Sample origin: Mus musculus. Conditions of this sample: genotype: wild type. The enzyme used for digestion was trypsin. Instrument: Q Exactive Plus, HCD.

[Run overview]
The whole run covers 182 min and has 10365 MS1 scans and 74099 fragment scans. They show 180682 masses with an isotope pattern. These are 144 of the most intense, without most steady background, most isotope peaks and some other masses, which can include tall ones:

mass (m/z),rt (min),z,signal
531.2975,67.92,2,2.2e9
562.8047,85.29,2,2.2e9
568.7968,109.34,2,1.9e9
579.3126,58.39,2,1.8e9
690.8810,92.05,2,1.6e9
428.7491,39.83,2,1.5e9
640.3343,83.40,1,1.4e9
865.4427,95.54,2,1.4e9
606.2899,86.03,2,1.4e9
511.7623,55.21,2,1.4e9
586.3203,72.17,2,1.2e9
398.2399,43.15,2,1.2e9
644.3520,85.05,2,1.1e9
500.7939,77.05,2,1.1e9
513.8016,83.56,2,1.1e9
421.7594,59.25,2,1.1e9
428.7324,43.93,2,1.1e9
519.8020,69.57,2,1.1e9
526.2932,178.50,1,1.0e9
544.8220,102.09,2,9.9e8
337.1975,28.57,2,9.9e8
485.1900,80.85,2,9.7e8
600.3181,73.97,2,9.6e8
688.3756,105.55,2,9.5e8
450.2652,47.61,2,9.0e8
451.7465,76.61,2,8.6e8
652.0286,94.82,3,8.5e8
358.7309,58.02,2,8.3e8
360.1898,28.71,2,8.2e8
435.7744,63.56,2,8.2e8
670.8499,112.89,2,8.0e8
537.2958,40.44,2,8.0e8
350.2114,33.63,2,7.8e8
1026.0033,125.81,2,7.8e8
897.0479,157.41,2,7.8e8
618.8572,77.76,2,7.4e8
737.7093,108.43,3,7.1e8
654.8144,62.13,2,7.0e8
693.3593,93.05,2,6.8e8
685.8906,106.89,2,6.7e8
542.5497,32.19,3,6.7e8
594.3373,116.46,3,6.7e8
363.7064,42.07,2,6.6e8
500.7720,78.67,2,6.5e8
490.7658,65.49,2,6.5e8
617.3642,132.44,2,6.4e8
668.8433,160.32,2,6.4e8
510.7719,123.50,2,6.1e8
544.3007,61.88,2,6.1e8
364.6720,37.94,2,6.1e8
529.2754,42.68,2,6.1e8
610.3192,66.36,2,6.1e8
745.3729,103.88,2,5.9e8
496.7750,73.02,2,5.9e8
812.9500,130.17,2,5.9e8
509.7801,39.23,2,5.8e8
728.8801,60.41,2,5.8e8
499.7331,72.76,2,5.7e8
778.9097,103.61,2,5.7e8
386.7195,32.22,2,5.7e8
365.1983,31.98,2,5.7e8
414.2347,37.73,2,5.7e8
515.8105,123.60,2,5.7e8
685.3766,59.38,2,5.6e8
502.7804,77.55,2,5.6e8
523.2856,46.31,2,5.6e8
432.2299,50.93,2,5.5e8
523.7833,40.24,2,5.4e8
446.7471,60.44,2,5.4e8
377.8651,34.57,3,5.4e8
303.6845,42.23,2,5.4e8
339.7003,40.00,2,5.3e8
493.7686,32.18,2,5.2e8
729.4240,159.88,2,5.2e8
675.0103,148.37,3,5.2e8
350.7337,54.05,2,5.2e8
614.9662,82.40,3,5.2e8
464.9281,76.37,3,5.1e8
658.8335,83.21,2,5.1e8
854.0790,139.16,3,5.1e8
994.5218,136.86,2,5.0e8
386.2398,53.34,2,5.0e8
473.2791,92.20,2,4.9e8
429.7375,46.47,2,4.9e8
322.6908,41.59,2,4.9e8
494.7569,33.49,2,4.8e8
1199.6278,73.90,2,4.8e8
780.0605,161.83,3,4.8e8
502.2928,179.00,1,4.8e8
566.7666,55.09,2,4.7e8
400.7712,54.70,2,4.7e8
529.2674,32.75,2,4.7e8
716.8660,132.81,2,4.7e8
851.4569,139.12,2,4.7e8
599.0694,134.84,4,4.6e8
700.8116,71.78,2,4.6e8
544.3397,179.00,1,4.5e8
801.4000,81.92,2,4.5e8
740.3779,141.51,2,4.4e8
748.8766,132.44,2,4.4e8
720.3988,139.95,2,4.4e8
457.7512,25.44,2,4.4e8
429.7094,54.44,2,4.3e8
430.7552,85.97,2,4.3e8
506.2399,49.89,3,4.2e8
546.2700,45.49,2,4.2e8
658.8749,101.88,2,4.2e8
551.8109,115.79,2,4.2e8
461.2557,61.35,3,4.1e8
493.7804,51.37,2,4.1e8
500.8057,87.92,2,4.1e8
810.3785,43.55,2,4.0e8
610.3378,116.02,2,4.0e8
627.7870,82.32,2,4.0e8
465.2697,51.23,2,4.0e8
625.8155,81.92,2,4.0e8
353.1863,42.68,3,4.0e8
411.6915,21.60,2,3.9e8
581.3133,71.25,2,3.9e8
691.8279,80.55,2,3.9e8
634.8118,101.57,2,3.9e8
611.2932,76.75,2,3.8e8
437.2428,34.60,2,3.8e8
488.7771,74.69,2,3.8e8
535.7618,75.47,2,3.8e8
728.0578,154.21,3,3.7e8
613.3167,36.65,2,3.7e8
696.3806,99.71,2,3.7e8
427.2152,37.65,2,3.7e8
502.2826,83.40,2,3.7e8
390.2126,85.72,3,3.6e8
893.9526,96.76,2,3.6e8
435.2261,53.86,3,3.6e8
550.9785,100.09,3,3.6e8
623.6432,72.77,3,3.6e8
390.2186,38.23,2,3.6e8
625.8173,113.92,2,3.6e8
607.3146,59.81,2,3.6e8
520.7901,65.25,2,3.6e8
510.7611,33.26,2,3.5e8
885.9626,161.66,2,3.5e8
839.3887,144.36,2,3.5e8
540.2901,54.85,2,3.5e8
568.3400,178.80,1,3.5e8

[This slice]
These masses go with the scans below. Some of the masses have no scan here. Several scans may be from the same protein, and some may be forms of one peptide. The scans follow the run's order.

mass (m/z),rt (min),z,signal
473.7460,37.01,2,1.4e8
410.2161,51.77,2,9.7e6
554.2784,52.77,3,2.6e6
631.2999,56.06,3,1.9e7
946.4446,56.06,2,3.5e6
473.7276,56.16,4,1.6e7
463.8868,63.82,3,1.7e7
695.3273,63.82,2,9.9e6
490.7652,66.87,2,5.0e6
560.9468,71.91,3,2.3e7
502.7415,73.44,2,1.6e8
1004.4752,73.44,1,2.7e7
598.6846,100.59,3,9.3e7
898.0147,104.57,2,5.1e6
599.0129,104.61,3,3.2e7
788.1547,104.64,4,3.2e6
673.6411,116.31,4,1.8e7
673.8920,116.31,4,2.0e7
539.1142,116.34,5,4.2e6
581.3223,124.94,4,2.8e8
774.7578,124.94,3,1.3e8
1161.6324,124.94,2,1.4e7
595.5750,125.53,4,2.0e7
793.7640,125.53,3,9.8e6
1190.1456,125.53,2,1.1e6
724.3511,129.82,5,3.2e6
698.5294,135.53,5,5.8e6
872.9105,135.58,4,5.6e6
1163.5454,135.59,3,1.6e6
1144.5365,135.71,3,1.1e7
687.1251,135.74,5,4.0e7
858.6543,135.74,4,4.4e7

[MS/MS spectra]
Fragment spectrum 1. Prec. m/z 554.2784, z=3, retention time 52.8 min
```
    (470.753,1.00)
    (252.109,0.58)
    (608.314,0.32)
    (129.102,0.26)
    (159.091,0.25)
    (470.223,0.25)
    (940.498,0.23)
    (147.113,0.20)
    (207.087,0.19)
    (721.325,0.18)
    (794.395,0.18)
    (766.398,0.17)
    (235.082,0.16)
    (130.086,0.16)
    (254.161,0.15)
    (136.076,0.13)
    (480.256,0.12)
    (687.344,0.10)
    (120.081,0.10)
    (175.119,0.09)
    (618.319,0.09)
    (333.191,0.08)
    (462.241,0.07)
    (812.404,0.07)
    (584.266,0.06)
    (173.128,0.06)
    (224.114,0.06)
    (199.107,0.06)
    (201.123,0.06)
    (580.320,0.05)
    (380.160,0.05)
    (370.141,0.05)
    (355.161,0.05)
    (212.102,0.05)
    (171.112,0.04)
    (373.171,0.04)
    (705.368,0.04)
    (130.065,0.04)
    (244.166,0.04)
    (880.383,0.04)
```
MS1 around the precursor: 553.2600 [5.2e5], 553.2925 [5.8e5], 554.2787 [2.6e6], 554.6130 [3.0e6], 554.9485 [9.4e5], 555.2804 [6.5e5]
Proposed peptide: HNPTGVDPRPEQWK
Confidence: 0.90
Identified fragments: {"y7^2+": 470.753, "b2": 252.109, "int. PRPEQ": 608.314, "y1-18": 129.102, "W immonium": 159.091, "int. PTGVD": 470.223, "y7": 940.498, "y1": 147.113, "b7": 721.325, "int. PRPEQW": 794.395, "b2-17": 235.082, "y1-17": 130.086, "int. PR": 254.161, "int. PRPE": 480.256, "y5": 687.344, "y2": 333.191, "y7-17^2+": 462.241, "a2": 224.114, "int. PT": 199.107, "int. PEQ": 355.161, "int. NP": 212.102, "int. PT-28": 171.112, "int. TGVD": 373.171}

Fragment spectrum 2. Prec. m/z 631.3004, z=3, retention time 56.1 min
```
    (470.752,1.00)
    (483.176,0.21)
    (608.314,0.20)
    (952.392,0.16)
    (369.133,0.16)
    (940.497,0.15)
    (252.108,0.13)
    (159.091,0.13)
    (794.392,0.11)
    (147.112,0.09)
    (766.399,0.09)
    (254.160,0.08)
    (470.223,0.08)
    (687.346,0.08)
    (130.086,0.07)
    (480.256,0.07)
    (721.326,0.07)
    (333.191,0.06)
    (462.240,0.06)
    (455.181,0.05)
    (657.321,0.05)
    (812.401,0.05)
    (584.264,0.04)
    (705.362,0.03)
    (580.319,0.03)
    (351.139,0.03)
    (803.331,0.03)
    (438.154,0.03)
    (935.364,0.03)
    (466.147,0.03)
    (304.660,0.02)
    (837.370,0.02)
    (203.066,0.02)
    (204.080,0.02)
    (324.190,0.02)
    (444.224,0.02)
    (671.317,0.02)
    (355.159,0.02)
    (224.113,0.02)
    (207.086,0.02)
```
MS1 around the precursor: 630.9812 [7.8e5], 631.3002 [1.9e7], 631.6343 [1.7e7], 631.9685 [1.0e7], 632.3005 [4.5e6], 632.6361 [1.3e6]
Compared with scan 1, this peptide measures about 231.07 Da heavier. Shared peaks include that scan's y1, y2, y5, y7 and y7^2+. Shifted by that mass: scan 1's b2 to 483.176 (b4 here), b7 to 952.392 (b9 here).
Proposed peptide: C[Carbamidomethyl]AHNPTGVDPRPEQWK
Confidence: 0.90
Identified fragments: {"y7^2+": 470.752, "b4": 483.176, "int. PRPEQ": 608.314, "b9": 952.392, "b3": 369.133, "y7": 940.497, "int. HN": 252.108, "W immonium": 159.091, "int. PRPEQW": 794.392, "y1": 147.112, "int. PR": 254.160, "int. PTGVD": 470.223, "y5": 687.346, "y1-17": 130.086, "int. PRPE": 480.256, "y2": 333.191, "y7-17^2+": 462.240, "a4": 455.181, "y12^2+": 705.362, "b9-17": 935.364, "b4-17": 466.147, "b8": 837.370, "a2": 204.080, "y3-17": 444.224, "int. PEQ": 355.159, "int. HN-28": 224.113}

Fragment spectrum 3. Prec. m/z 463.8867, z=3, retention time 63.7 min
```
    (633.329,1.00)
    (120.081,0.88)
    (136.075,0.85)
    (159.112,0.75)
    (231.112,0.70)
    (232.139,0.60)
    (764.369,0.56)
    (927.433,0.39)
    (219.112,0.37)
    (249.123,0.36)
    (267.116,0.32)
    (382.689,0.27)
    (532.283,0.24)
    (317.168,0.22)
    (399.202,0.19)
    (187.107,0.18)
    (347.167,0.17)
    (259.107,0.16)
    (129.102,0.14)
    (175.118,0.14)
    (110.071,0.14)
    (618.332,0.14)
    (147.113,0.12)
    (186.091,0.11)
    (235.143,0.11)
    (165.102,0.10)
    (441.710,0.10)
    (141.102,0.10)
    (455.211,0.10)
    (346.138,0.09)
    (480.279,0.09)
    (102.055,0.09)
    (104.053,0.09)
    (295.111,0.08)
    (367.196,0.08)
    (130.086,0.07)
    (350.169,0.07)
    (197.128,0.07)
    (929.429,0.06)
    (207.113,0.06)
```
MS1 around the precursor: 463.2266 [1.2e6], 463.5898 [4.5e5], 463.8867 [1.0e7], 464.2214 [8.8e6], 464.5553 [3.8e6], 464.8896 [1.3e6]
Proposed peptide: EFSVYMTK[Carbamidomethyl]DGR
Confidence: 0.90
Identified fragments: {"y5": 633.329, "F immonium": 120.081, "Y immonium": 136.075, "int. SV-28": 159.112, "y2": 232.139, "y6": 764.369, "y7": 927.433, "a2": 249.123, "int. YM-28": 267.116, "y6^2+": 382.689, "y4": 532.283, "y5^2+": 317.168, "int. SV": 187.107, "y3": 347.167, "b2-18": 259.107, "y1": 175.118, "y7-18^2+": 455.211, "b3-18": 346.138, "a1": 102.055, "M immonium": 104.053, "int. YM": 295.111, "int. SVY": 350.169}

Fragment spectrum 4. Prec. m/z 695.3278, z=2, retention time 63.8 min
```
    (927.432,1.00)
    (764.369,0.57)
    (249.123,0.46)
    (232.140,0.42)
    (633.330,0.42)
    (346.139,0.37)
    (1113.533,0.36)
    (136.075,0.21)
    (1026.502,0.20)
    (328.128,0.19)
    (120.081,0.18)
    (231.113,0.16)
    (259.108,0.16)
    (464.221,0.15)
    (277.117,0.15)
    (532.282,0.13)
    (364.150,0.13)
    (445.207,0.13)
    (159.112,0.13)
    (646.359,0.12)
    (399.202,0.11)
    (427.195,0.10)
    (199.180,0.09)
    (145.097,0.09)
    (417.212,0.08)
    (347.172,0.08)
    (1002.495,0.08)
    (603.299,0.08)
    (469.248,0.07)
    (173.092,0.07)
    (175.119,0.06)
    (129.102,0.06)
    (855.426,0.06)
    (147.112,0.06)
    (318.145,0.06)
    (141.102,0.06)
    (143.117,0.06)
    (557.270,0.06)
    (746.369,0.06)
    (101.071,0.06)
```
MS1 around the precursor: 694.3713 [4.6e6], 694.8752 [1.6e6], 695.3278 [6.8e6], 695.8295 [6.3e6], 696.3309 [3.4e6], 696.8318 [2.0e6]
The same neutral mass as scan 3, in a different charge state and at about the same time. Recurring here: that scan's y1, y2, y4, y5, y6 and y7.
Proposed peptide: EFSVYMTK[Carbamidomethyl]DGR
Confidence: 0.70
Identified fragments: {"y7": 927.432, "y6": 764.369, "a2": 249.123, "y2": 232.140, "y5": 633.330, "b3-18": 346.139, "y9": 1113.533, "Y immonium": 136.075, "y8": 1026.502, "F immonium": 120.081, "b2-18": 259.108, "y7^2+": 464.221, "b2": 277.117, "y4": 532.282, "b3": 364.150, "b4-18": 445.207, "y1": 175.119, "y9^2+": 557.270}

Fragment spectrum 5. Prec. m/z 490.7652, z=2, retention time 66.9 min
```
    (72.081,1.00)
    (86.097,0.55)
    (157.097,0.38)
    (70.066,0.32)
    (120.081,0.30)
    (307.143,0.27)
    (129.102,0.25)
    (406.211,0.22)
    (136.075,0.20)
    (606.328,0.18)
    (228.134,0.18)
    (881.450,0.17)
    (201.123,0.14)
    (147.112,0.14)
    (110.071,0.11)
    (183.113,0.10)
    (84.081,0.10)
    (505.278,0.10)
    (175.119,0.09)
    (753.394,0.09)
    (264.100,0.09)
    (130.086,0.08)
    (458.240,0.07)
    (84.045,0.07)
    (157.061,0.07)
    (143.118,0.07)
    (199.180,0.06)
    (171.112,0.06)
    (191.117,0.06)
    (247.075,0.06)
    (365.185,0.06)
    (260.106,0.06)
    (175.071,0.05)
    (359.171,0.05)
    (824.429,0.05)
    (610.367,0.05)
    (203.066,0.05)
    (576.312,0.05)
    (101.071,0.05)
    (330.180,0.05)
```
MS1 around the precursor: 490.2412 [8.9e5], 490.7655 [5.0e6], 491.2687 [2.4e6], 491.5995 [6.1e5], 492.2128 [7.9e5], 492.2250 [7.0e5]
Proposed peptide: VGAFTVVC[Carbamidomethyl]K
Confidence: 0.99
Identified fragments: {"V immonium": 72.081, "b2": 157.097, "F immonium": 120.081, "y2": 307.143, "a2": 129.102, "y3": 406.211, "y5": 606.328, "b3": 228.134, "y8": 881.450, "int. TV": 201.123, "y1": 147.112, "int. TV-18": 183.113, "K-17 immonium": 84.081, "y4": 505.278, "y6": 753.394, "y1-17": 130.086, "b5-18": 458.240, "int. VC[Carbamidomethyl]": 260.106, "y7": 824.429}

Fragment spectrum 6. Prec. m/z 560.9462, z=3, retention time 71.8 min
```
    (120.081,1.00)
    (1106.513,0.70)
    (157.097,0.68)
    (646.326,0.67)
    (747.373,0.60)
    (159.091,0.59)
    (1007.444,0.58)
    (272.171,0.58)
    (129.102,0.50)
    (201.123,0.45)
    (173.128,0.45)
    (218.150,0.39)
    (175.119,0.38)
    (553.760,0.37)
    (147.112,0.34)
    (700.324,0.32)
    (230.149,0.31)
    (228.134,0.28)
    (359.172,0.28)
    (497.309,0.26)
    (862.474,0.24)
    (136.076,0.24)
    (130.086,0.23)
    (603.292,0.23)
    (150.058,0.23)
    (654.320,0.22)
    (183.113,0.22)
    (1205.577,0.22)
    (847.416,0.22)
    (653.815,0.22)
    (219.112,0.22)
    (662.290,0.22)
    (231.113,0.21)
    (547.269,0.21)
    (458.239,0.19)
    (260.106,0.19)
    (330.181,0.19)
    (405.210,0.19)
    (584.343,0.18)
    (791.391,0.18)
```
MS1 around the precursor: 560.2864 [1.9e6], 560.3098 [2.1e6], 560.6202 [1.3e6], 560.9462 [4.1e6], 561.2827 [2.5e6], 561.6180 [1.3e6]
Against scan 5, this peptide measures about 700.30 Da heavier. Shared peaks include scan 5's b2, b3 and y1. Moved by the same mass: scan 5's y2 to 1007.444 (y8 here), y3 to 1106.513 (y9 here).
Proposed peptide: VGAFTVVC[Carbamidomethyl]K[Carbamidomethyl]DAEEAK
Confidence: 0.75
Identified fragments: {"F immonium": 120.081, "y9": 1106.513, "b2": 157.097, "y8": 1007.444, "a2": 129.102, "y2-17": 201.123, "y2": 218.150, "y9^2+": 553.760, "y1": 147.112, "b3": 228.134, "int. VVC[Carbamidomethyl]": 359.172, "y1-17": 130.086, "y11^2+ iso1": 654.320, "y7": 847.416, "y11^2+": 653.815, "int. AF": 219.112, "y5": 547.269, "b5-18": 458.239, "int. VC[Carbamidomethyl]": 260.106}

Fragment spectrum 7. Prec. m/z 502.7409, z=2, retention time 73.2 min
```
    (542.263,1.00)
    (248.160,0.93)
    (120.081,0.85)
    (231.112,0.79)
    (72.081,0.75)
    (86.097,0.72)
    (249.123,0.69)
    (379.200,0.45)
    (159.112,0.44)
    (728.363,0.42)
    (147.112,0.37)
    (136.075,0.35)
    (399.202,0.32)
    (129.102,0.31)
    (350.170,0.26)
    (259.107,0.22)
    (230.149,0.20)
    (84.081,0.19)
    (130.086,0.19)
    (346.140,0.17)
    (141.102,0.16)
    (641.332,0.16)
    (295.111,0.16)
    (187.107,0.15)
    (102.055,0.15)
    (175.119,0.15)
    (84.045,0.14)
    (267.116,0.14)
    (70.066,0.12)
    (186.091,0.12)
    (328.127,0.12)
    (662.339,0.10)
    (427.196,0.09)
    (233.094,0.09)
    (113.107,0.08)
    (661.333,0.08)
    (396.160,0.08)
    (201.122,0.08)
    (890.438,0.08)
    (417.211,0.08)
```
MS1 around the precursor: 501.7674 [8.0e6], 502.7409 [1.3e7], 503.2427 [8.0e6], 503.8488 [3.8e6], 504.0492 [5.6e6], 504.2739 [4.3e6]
Against scan 3, this peptide measures about 385.17 Da lighter. Moved by the same mass: that scan's y4 to 147.112 (y1 here), y5 to 248.160 (y2 here), y6 to 379.200 (y3 here), y7 to 542.263 (y4 here).
Proposed peptide: EFSVYMTK
Confidence: 0.99
Identified fragments: {"y4": 542.263, "y2": 248.160, "F immonium": 120.081, "V immonium": 72.081, "a2": 249.123, "y3": 379.200, "int. SV-28": 159.112, "y6": 728.363, "y1": 147.112, "Y immonium": 136.075, "y1-18": 129.102, "int. SVY": 350.170, "b2-18": 259.107, "y2-18": 230.149, "K-17 immonium": 84.081, "y1-17": 130.086, "b3-18": 346.140, "y5": 641.332, "int. YM": 295.111, "int. SV": 187.107, "a1": 102.055, "E-18 immonium": 84.045, "int. YM-28": 267.116, "int. MT": 233.094, "int. YMT": 396.160}

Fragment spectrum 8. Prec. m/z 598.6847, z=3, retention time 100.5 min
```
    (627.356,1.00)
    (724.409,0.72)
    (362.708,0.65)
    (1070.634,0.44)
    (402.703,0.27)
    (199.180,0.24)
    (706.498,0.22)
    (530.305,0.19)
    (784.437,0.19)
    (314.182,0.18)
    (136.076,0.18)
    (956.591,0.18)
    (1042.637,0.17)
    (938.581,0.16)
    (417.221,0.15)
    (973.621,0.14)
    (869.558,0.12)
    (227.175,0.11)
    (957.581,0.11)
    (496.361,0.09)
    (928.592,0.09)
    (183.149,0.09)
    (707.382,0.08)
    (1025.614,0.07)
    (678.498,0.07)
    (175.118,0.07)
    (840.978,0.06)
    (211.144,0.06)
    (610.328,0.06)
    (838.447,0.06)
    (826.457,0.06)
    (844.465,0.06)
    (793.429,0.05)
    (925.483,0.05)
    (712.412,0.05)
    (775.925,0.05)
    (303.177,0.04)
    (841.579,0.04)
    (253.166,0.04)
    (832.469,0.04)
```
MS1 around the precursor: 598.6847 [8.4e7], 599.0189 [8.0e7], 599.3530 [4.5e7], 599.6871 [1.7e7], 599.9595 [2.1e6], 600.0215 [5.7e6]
Proposed peptide: ILIRPLYSNPPLNGAR
Confidence: 0.99
Identified fragments: {"y6": 627.356, "y7": 724.409, "y7^2+": 362.708, "b9": 1070.634, "a2": 199.180, "b6": 706.498, "y5": 530.305, "y14^2+": 784.437, "y6^2+": 314.182, "Y immonium": 136.076, "b8": 956.591, "a9": 1042.637, "b8-18": 938.581, "y4": 417.221, "b7": 869.558, "b2": 227.175, "b4": 496.361, "a8": 928.592, "int. PL-28": 183.149, "y7-17": 707.382, "a6": 678.498, "y1": 175.118, "y15^2+": 840.978, "int. PL": 211.144, "y6-17": 610.328, "y8": 838.447, "y9": 925.483, "y14-17^2+": 775.925, "y3": 303.177, "y15-17^2+": 832.469}

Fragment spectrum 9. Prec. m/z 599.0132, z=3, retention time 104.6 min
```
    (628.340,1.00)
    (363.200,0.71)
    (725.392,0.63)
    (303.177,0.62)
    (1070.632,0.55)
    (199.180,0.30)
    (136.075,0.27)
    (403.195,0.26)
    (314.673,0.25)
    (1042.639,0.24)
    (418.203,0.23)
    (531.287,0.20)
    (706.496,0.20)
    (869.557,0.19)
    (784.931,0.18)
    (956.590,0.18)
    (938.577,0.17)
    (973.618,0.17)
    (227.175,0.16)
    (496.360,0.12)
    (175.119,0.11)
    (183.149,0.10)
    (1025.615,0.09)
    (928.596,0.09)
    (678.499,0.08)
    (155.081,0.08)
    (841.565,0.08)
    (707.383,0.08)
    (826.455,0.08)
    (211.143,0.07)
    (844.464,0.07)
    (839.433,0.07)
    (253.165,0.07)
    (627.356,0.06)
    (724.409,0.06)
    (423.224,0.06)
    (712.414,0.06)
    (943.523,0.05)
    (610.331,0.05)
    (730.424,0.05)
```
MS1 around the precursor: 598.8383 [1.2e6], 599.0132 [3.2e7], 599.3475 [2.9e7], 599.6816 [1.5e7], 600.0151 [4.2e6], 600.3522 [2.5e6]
Compared with scan 8, this peptide measures about 0.99 Da heavier. The peaks in common include that scan's b2, b4, b6, b7, b8, b9, y1 and y3. Moved by the same mass, divided by the ion's charge: that scan's y4 to 418.203, y5 to 531.287, y6 to 628.340, y6^2+ to 314.673, y7 to 725.392.
Proposed peptide: ILIRPLYSNPPLN[Deamidated]GAR
Confidence: 0.99
Identified fragments: {"y6": 628.340, "y7^2+": 363.200, "y7": 725.392, "y3": 303.177, "b9": 1070.632, "a2": 199.180, "Y immonium": 136.075, "y6^2+": 314.673, "a9": 1042.639, "y4": 418.203, "y5": 531.287, "b6": 706.496, "b7": 869.557, "y14^2+": 784.931, "b8": 956.590, "b8-18": 938.577, "b2": 227.175, "b4": 496.360, "y1": 175.119, "int. PL-28": 183.149, "a8": 928.596, "a6": 678.499, "a7": 841.565, "int. PL": 211.143, "y8": 839.433, "int. PPLN[Deamidated]": 423.224}

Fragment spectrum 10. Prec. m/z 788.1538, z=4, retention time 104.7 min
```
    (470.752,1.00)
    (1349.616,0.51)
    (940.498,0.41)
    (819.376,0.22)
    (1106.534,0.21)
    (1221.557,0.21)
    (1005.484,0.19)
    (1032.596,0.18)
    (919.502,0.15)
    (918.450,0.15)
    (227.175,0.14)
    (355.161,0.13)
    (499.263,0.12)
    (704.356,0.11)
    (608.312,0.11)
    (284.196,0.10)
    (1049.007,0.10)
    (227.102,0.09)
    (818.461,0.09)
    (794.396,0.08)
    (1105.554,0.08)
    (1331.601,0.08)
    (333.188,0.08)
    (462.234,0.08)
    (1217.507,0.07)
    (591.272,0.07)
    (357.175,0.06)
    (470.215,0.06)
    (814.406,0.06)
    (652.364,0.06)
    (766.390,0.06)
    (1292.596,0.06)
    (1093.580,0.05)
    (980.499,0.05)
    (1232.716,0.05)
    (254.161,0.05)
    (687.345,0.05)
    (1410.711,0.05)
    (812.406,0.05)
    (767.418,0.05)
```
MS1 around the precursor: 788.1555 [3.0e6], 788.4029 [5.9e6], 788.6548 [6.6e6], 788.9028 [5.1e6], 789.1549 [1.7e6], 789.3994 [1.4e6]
Proposed peptide: IPEQSVLLLHAC[Carbamidomethyl]AH[Carbamidomethyl]NPTGVDPRPEQWK
Confidence: 0.15
Other possibilities: IPEQSVLLLH[Carbamidomethyl]AC[Carbamidomethyl]AHNPTGVDPRPEQWK (prob. 0.15)
The peaks do not settle the modification site.
Identified fragments (first sequence): {"y7^2+": 470.752, "y7": 940.498, "int. PEQ": 355.161, "int. PRPEQ": 608.312, "int. PRPEQW": 794.396, "b20^2+": 1105.554, "y2": 333.188, "y7-17^2+": 462.234, "y5": 687.345}

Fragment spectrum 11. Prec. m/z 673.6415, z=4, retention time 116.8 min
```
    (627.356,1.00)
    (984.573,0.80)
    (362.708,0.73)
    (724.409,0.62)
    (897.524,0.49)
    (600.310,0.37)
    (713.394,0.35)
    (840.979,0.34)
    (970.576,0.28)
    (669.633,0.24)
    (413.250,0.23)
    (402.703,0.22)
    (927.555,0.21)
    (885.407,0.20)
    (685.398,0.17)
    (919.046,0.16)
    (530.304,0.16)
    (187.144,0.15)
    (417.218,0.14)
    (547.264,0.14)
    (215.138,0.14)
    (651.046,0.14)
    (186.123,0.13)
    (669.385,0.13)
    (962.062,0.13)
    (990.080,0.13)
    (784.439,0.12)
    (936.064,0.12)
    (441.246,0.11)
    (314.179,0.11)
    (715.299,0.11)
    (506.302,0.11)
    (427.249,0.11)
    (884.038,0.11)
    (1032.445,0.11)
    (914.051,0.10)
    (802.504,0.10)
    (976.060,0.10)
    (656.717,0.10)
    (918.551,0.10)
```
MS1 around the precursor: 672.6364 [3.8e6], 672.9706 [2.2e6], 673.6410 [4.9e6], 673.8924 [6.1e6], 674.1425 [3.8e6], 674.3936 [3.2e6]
Compared with scan 8, the neutral mass is about 897.50 Da heavier. Recurring here: scan 8's y4, y5, y6, y6^2+, y7, y7^2+, y14^2+ and y15^2+.
Proposed peptide: RVESQLK[Carbamidomethyl]ILIRPLYSNPPLNGAR
Confidence: 0.90
Identified fragments: {"y6": 627.356, "b16^2+": 984.573, "y7^2+": 362.708, "y7": 724.409, "y16^2+": 897.524, "b5": 600.310, "b6": 713.394, "y15^2+": 840.979, "p-17^4+ iso1": 669.633, "b15^2+": 927.555, "a6": 685.398, "b15-17^2+": 919.046, "y5": 530.304, "y4": 417.218, "p-17^4+": 669.385, "y17^2+": 990.080, "y14^2+": 784.439, "b7-17^2+": 441.246, "y6^2+": 314.179, "b8^2+": 506.302, "b14^2+": 884.038, "b13^2+": 802.504, "b16-17^2+": 976.060, "b16^3+": 656.717, "b15-18^2+": 918.551}

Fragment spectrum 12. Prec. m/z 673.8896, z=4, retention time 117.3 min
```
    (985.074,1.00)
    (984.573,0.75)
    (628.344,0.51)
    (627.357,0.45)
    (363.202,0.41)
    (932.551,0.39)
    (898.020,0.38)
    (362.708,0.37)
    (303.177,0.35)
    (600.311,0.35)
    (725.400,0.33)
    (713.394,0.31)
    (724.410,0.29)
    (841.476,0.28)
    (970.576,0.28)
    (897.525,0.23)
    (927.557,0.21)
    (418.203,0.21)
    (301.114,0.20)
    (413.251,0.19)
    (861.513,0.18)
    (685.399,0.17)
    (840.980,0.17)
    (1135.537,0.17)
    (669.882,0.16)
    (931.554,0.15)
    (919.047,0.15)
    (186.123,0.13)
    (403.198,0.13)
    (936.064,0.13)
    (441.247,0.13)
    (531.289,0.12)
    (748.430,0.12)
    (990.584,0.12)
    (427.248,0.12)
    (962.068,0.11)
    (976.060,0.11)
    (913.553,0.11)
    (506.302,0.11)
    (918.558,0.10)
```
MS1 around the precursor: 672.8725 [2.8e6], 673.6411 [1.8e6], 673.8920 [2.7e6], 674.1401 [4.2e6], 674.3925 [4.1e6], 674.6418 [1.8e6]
Proposed peptide: RVESQLK[Carboxymethyl]ILIRPLYSNPPLNGAR
Confidence: 0.40
Identified fragments: {"b16^2+": 985.074, "y6": 627.357, "y16^2+ iso1": 898.020, "y7^2+": 362.708, "y3": 303.177, "b5": 600.311, "b6": 713.394, "y7": 724.410, "y15^2+ iso1": 841.476, "y16^2+": 897.525, "a6": 685.399, "y15^2+": 840.980, "b15-18^2+": 919.047, "b7-18^2+": 441.247, "y17^2+": 990.584, "b16-18^2+": 976.060}

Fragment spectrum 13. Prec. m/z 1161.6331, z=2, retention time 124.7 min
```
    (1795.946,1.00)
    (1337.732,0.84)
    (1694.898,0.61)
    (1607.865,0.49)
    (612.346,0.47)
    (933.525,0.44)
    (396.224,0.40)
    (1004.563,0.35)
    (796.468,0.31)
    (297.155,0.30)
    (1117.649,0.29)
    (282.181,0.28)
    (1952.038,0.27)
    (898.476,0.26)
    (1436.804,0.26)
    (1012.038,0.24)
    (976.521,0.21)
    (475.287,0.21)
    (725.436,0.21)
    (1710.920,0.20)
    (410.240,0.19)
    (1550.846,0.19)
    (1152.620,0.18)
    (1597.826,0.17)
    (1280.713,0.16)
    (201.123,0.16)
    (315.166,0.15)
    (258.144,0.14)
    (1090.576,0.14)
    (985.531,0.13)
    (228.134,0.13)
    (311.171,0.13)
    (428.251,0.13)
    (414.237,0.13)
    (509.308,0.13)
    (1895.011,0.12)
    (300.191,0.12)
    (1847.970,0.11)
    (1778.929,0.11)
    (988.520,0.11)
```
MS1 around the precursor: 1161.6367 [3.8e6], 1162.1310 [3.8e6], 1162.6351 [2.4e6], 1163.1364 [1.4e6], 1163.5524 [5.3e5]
Proposed peptide: ISVAGVTSGNVGYLAHAIHQVTK
Confidence: 0.99
Identified fragments: {"y17": 1795.946, "y12": 1337.732, "y16": 1694.898, "y15": 1607.865, "y5": 612.346, "y8": 933.525, "y9": 1004.563, "y7": 796.468, "y10": 1117.649, "b3-18": 282.181, "y19": 1952.038, "y17^2+": 898.476, "y13": 1436.804, "y20^2+": 1012.038, "y19^2+": 976.521, "y4": 475.287, "y6": 725.436, "b18": 1710.920, "b5-18": 410.240, "y14": 1550.846, "p-18^2+": 1152.620, "b17": 1597.826, "y11": 1280.713, "b2": 201.123, "int. SVAG": 315.166, "int. SVA": 258.144, "b11": 985.531, "int. QV": 228.134, "b5": 428.251, "b6-18": 509.308, "y18": 1895.011, "b3": 300.191, "b19": 1847.970, "y17-17": 1778.929, "b20^2+": 988.520}

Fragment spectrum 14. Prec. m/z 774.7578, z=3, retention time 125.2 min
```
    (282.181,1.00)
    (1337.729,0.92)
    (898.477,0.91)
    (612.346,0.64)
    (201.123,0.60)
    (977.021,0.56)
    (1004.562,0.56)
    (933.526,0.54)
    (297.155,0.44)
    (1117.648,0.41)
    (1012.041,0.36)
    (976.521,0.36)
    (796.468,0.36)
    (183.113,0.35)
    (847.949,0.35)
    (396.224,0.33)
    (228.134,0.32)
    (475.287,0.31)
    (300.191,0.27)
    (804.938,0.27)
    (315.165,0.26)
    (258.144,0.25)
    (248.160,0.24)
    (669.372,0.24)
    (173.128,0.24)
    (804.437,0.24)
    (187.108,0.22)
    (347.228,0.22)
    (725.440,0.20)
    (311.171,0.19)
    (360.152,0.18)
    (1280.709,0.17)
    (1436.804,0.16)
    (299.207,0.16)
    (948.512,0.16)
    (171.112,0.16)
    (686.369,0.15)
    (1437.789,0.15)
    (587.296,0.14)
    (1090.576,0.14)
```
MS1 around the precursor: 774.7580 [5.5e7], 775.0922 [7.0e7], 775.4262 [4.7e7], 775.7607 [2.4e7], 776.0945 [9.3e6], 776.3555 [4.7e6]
The same neutral mass as scan 13, in a different charge state. Recurring here: scan 13's y9, y10, y11, y12, y13, y17^2+, y19^2+ and y20^2+.
Proposed peptide: ISVAGVTSGNVGYLAHAIHQVTK
Confidence: 0.99
Identified fragments: {"b3-18": 282.181, "y12": 1337.729, "y17^2+": 898.477, "y5": 612.346, "b2": 201.123, "y19^2+ iso1": 977.021, "y9": 1004.562, "y8": 933.526, "y10": 1117.648, "y20^2+": 1012.041, "y19^2+": 976.521, "y7": 796.468, "b2-18": 183.113, "y16^2+": 847.949, "int. QV": 228.134, "y4": 475.287, "b3": 300.191, "y15^2+ iso1": 804.938, "int. SVAG": 315.165, "int. SVA": 258.144, "y2": 248.160, "y12^2+": 669.372, "a2": 173.128, "y15^2+": 804.437, "int. SV": 187.108, "y3": 347.228, "int. TSGN": 360.152, "y11": 1280.709, "y13": 1436.804, "int. VA": 171.112}

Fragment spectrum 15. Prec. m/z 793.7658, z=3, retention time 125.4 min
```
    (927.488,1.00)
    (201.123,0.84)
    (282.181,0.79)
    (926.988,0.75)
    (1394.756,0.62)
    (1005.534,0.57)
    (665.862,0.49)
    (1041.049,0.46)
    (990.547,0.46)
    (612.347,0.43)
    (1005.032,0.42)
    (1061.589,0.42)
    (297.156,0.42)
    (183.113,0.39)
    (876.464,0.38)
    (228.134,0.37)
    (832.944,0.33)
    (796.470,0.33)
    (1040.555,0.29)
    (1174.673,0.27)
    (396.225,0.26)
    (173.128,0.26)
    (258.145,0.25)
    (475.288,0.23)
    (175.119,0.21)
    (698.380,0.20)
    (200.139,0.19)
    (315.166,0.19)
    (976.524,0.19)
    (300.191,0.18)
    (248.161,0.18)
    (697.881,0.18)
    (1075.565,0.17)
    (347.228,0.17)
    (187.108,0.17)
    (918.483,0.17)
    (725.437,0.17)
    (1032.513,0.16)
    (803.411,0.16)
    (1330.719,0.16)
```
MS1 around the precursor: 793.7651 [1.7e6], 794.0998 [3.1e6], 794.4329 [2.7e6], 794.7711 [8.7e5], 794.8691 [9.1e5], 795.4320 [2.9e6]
Against scan 13, this peptide measures about 57.02 Da heavier. Shared peaks include that scan's b2, b3, y4, y5, y6 and y7. Shifted by that mass, divided by the ion's charge: scan 13's y8 to 990.547, y9 to 1061.589, y10 to 1174.673, y12 to 1394.756, y17^2+ to 926.988.
Proposed peptide: ISVAGVTSGNVGYLAH[Carbamidomethyl]AIHQVTK
Confidence: 0.90
Identified fragments: {"y17^2+ iso1": 927.488, "b2": 201.123, "b3-18": 282.181, "y17^2+": 926.988, "y12": 1394.756, "y19^2+ iso1": 1005.534, "y20^2+ iso1": 1041.049, "y8": 990.547, "y5": 612.347, "y19^2+": 1005.032, "y9": 1061.589, "b2-18": 183.113, "y16^2+": 876.464, "int. QV": 228.134, "y15^2+": 832.944, "y7": 796.470, "y20^2+": 1040.555, "y10": 1174.673, "a2": 173.128, "int. SVA": 258.145, "y4": 475.288, "y12^2+ iso1": 698.380, "int. QV-28": 200.139, "int. SVAG": 315.166, "y18^2+": 976.524, "b3": 300.191, "y2": 248.161, "y12^2+": 697.881, "y3": 347.228, "int. SV": 187.108, "y17-17^2+": 918.483, "y6": 725.437}

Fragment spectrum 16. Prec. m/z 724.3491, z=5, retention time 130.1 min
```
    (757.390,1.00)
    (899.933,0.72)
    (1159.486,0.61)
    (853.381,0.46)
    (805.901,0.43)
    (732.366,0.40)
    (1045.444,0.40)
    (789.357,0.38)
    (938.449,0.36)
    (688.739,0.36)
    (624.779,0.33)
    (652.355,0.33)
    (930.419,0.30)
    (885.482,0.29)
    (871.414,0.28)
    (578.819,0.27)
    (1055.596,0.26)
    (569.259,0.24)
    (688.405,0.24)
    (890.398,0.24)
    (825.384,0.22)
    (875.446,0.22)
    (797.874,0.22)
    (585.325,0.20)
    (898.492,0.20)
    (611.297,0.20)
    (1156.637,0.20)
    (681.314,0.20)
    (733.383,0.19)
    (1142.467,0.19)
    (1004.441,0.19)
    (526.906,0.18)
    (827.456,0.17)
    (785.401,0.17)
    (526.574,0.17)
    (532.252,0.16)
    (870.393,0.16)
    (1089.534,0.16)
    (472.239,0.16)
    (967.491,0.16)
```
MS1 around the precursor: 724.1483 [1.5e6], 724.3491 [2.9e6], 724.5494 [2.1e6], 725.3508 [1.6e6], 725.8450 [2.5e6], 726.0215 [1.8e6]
Proposed peptide: K[Carboxymethyl]EGSSHNWQHITDQIGMFC[Carbamidomethyl]FTGLKPEQVER
Confidence: 0.30
Identified fragments: {"y6": 757.390, "y15^2+": 899.933, "y13^2+": 805.901, "y12^2+": 732.366, "y11^2+": 652.355, "b16-17^2+": 930.419, "y7": 885.482, "y14^2+": 871.414, "y10^2+": 578.819, "y9": 1055.596, "y10": 1156.637, "b17^2+": 1004.441, "b13^3+": 526.906}

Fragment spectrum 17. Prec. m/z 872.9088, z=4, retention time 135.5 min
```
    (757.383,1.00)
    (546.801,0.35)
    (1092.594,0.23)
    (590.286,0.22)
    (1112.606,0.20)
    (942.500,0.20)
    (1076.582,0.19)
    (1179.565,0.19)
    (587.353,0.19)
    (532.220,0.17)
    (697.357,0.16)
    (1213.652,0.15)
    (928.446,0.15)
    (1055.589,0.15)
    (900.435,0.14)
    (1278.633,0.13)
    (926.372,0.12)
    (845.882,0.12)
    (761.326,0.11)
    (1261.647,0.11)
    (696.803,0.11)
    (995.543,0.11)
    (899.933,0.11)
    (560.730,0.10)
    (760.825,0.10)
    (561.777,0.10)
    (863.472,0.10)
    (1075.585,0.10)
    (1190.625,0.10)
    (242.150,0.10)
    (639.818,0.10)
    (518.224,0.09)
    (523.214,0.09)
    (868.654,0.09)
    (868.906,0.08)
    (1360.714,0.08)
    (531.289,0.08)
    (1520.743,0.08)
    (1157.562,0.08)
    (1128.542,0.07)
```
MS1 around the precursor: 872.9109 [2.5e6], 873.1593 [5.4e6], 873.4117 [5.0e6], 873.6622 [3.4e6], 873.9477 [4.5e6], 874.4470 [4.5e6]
Proposed peptide: EGSSHNWQHITDQIGMFC[Carbamidomethyl]FTGLK[Carbamidomethyl]PEQVER
Confidence: 0.90
Identified fragments: {"y6": 757.383, "y9": 1112.606, "y7": 942.500, "b9^2+": 532.220, "y10": 1213.652, "y15^2+": 928.446, "y8": 1055.589, "y14^2+ iso1": 900.435, "b8": 926.372, "b15^2+": 845.882, "b13^2+ iso1": 761.326, "b12^2+": 696.803, "y14^2+": 899.933, "b13^2+": 760.825, "int. QI": 242.150, "b9-18^2+": 523.214, "p-17^4+": 868.654, "p-17^4+ iso1": 868.906, "y11": 1360.714, "y4": 531.289, "y12": 1520.743}

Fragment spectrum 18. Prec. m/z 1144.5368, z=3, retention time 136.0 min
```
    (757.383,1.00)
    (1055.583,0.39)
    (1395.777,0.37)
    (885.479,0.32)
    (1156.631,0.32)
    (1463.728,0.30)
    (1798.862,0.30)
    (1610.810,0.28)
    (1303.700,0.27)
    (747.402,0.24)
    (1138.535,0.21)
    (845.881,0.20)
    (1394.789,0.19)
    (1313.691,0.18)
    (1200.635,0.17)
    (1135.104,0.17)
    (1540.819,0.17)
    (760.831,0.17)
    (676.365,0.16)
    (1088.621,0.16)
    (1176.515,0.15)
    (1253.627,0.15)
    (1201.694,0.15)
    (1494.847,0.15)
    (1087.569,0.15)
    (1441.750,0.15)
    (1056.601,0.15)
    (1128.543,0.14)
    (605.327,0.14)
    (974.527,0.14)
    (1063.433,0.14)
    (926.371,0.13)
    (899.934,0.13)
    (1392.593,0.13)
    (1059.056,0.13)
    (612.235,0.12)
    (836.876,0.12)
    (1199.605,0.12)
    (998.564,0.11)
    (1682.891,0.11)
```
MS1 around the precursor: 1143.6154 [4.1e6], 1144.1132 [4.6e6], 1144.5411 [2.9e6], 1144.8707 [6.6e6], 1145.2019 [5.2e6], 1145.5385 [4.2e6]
Relative to scan 17, this peptide measures about 57.02 Da lighter. Recurring here: that scan's b8, b13^2+, b15^2+ and y6. Moved by the same mass: that scan's y7 to 885.479, y8 to 998.564, y9 to 1055.583, y10 to 1156.631, y11 to 1303.700.
Proposed peptide: EGSSHNWQHITDQIGMFC[Carbamidomethyl]FTGLKPEQVER
Confidence: 0.99
Identified fragments: {"y6": 757.383, "y9": 1055.583, "y7": 885.479, "y10": 1156.631, "y12": 1463.728, "y15": 1798.862, "y13": 1610.810, "y11": 1303.700, "p-18^3+": 1138.535, "b15^2+": 845.881, "b13^2+": 760.831, "b10": 1176.515, "y19^2+": 1128.543, "b9": 1063.433, "b8": 926.371, "y15^2+": 899.934, "b12": 1392.593, "b6": 612.235, "b15-18^2+": 836.876, "y8": 998.564}

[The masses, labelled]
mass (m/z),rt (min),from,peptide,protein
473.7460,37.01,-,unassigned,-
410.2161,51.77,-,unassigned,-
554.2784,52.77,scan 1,HNPTGVDPRPEQWK,Got2
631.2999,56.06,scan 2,C[Carbamidomethyl]AHNPTGVDPRPEQWK,Got2
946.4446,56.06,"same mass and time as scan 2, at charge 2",C[Carbamidomethyl]AHNPTGVDPRPEQWK,Got2
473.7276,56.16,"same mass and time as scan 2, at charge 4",C[Carbamidomethyl]AHNPTGVDPRPEQWK,Got2
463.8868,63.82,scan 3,EFSVYMTK[Carbamidomethyl]DGR,Got2
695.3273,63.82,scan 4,EFSVYMTK[Carbamidomethyl]DGR (uncertain),"Got2, if the peptide is right"
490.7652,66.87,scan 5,VGAFTVVC[Carbamidomethyl]K,Got2
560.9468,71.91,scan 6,VGAFTVVC[Carbamidomethyl]K[Carbamidomethyl]DAEEAK (uncertain),"Got2, if the peptide is right"
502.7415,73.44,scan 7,EFSVYMTK,Got2
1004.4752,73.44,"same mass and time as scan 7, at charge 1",EFSVYMTK,Got2
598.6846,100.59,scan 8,ILIRPLYSNPPLNGAR,Got2
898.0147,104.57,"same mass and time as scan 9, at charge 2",ILIRPLYSNPPLN[Deamidated]GAR,Got2
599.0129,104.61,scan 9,ILIRPLYSNPPLN[Deamidated]GAR,Got2
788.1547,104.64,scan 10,IPEQSVLLLHAC[Carbamidomethyl]AH[Carbamidomethyl]NPTGVDPRPEQWK (only a guess),"Got2, if the peptide is right"
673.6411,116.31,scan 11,RVESQLK[Carbamidomethyl]ILIRPLYSNPPLNGAR,Got2
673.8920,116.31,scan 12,RVESQLK[Carboxymethyl]ILIRPLYSNPPLNGAR (only a guess),"Got2, if the peptide is right"
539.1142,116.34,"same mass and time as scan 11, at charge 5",RVESQLK[Carbamidomethyl]ILIRPLYSNPPLNGAR,Got2
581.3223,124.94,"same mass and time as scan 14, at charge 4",ISVAGVTSGNVGYLAHAIHQVTK,Got2
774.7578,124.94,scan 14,ISVAGVTSGNVGYLAHAIHQVTK,Got2
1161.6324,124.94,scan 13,ISVAGVTSGNVGYLAHAIHQVTK,Got2
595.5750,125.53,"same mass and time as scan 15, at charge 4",ISVAGVTSGNVGYLAH[Carbamidomethyl]AIHQVTK,Got2
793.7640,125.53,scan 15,ISVAGVTSGNVGYLAH[Carbamidomethyl]AIHQVTK,Got2
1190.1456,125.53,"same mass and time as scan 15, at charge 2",ISVAGVTSGNVGYLAH[Carbamidomethyl]AIHQVTK,Got2
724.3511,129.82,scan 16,K[Carboxymethyl]EGSSHNWQHITDQIGMFC[Carbamidomethyl]FTGLKPEQVER (only a guess),"Got2, if the peptide is right"
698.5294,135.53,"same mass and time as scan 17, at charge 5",EGSSHNWQHITDQIGMFC[Carbamidomethyl]FTGLK[Carbamidomethyl]PEQVER,Got2
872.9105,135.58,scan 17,EGSSHNWQHITDQIGMFC[Carbamidomethyl]FTGLK[Carbamidomethyl]PEQVER,Got2
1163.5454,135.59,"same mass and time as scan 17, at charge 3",EGSSHNWQHITDQIGMFC[Carbamidomethyl]FTGLK[Carbamidomethyl]PEQVER,Got2
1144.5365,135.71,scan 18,EGSSHNWQHITDQIGMFC[Carbamidomethyl]FTGLKPEQVER,Got2
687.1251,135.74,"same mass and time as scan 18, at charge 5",EGSSHNWQHITDQIGMFC[Carbamidomethyl]FTGLKPEQVER,Got2
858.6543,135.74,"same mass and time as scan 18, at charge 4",EGSSHNWQHITDQIGMFC[Carbamidomethyl]FTGLKPEQVER,Got2

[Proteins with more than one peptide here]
- Scans 1, 2, 3, 5, 7, 8, 9, 11, 13, 14, 15, 17 and 18: 9 peptides of Aspartate aminotransferase, mitochondrial (Got2, P05202). These scans cover residues 212-227, 288-296, 303-325, 365-393 and 397-430 of its 430 residues. Scans 4, 6, 10, 12 and 16 may belong here too.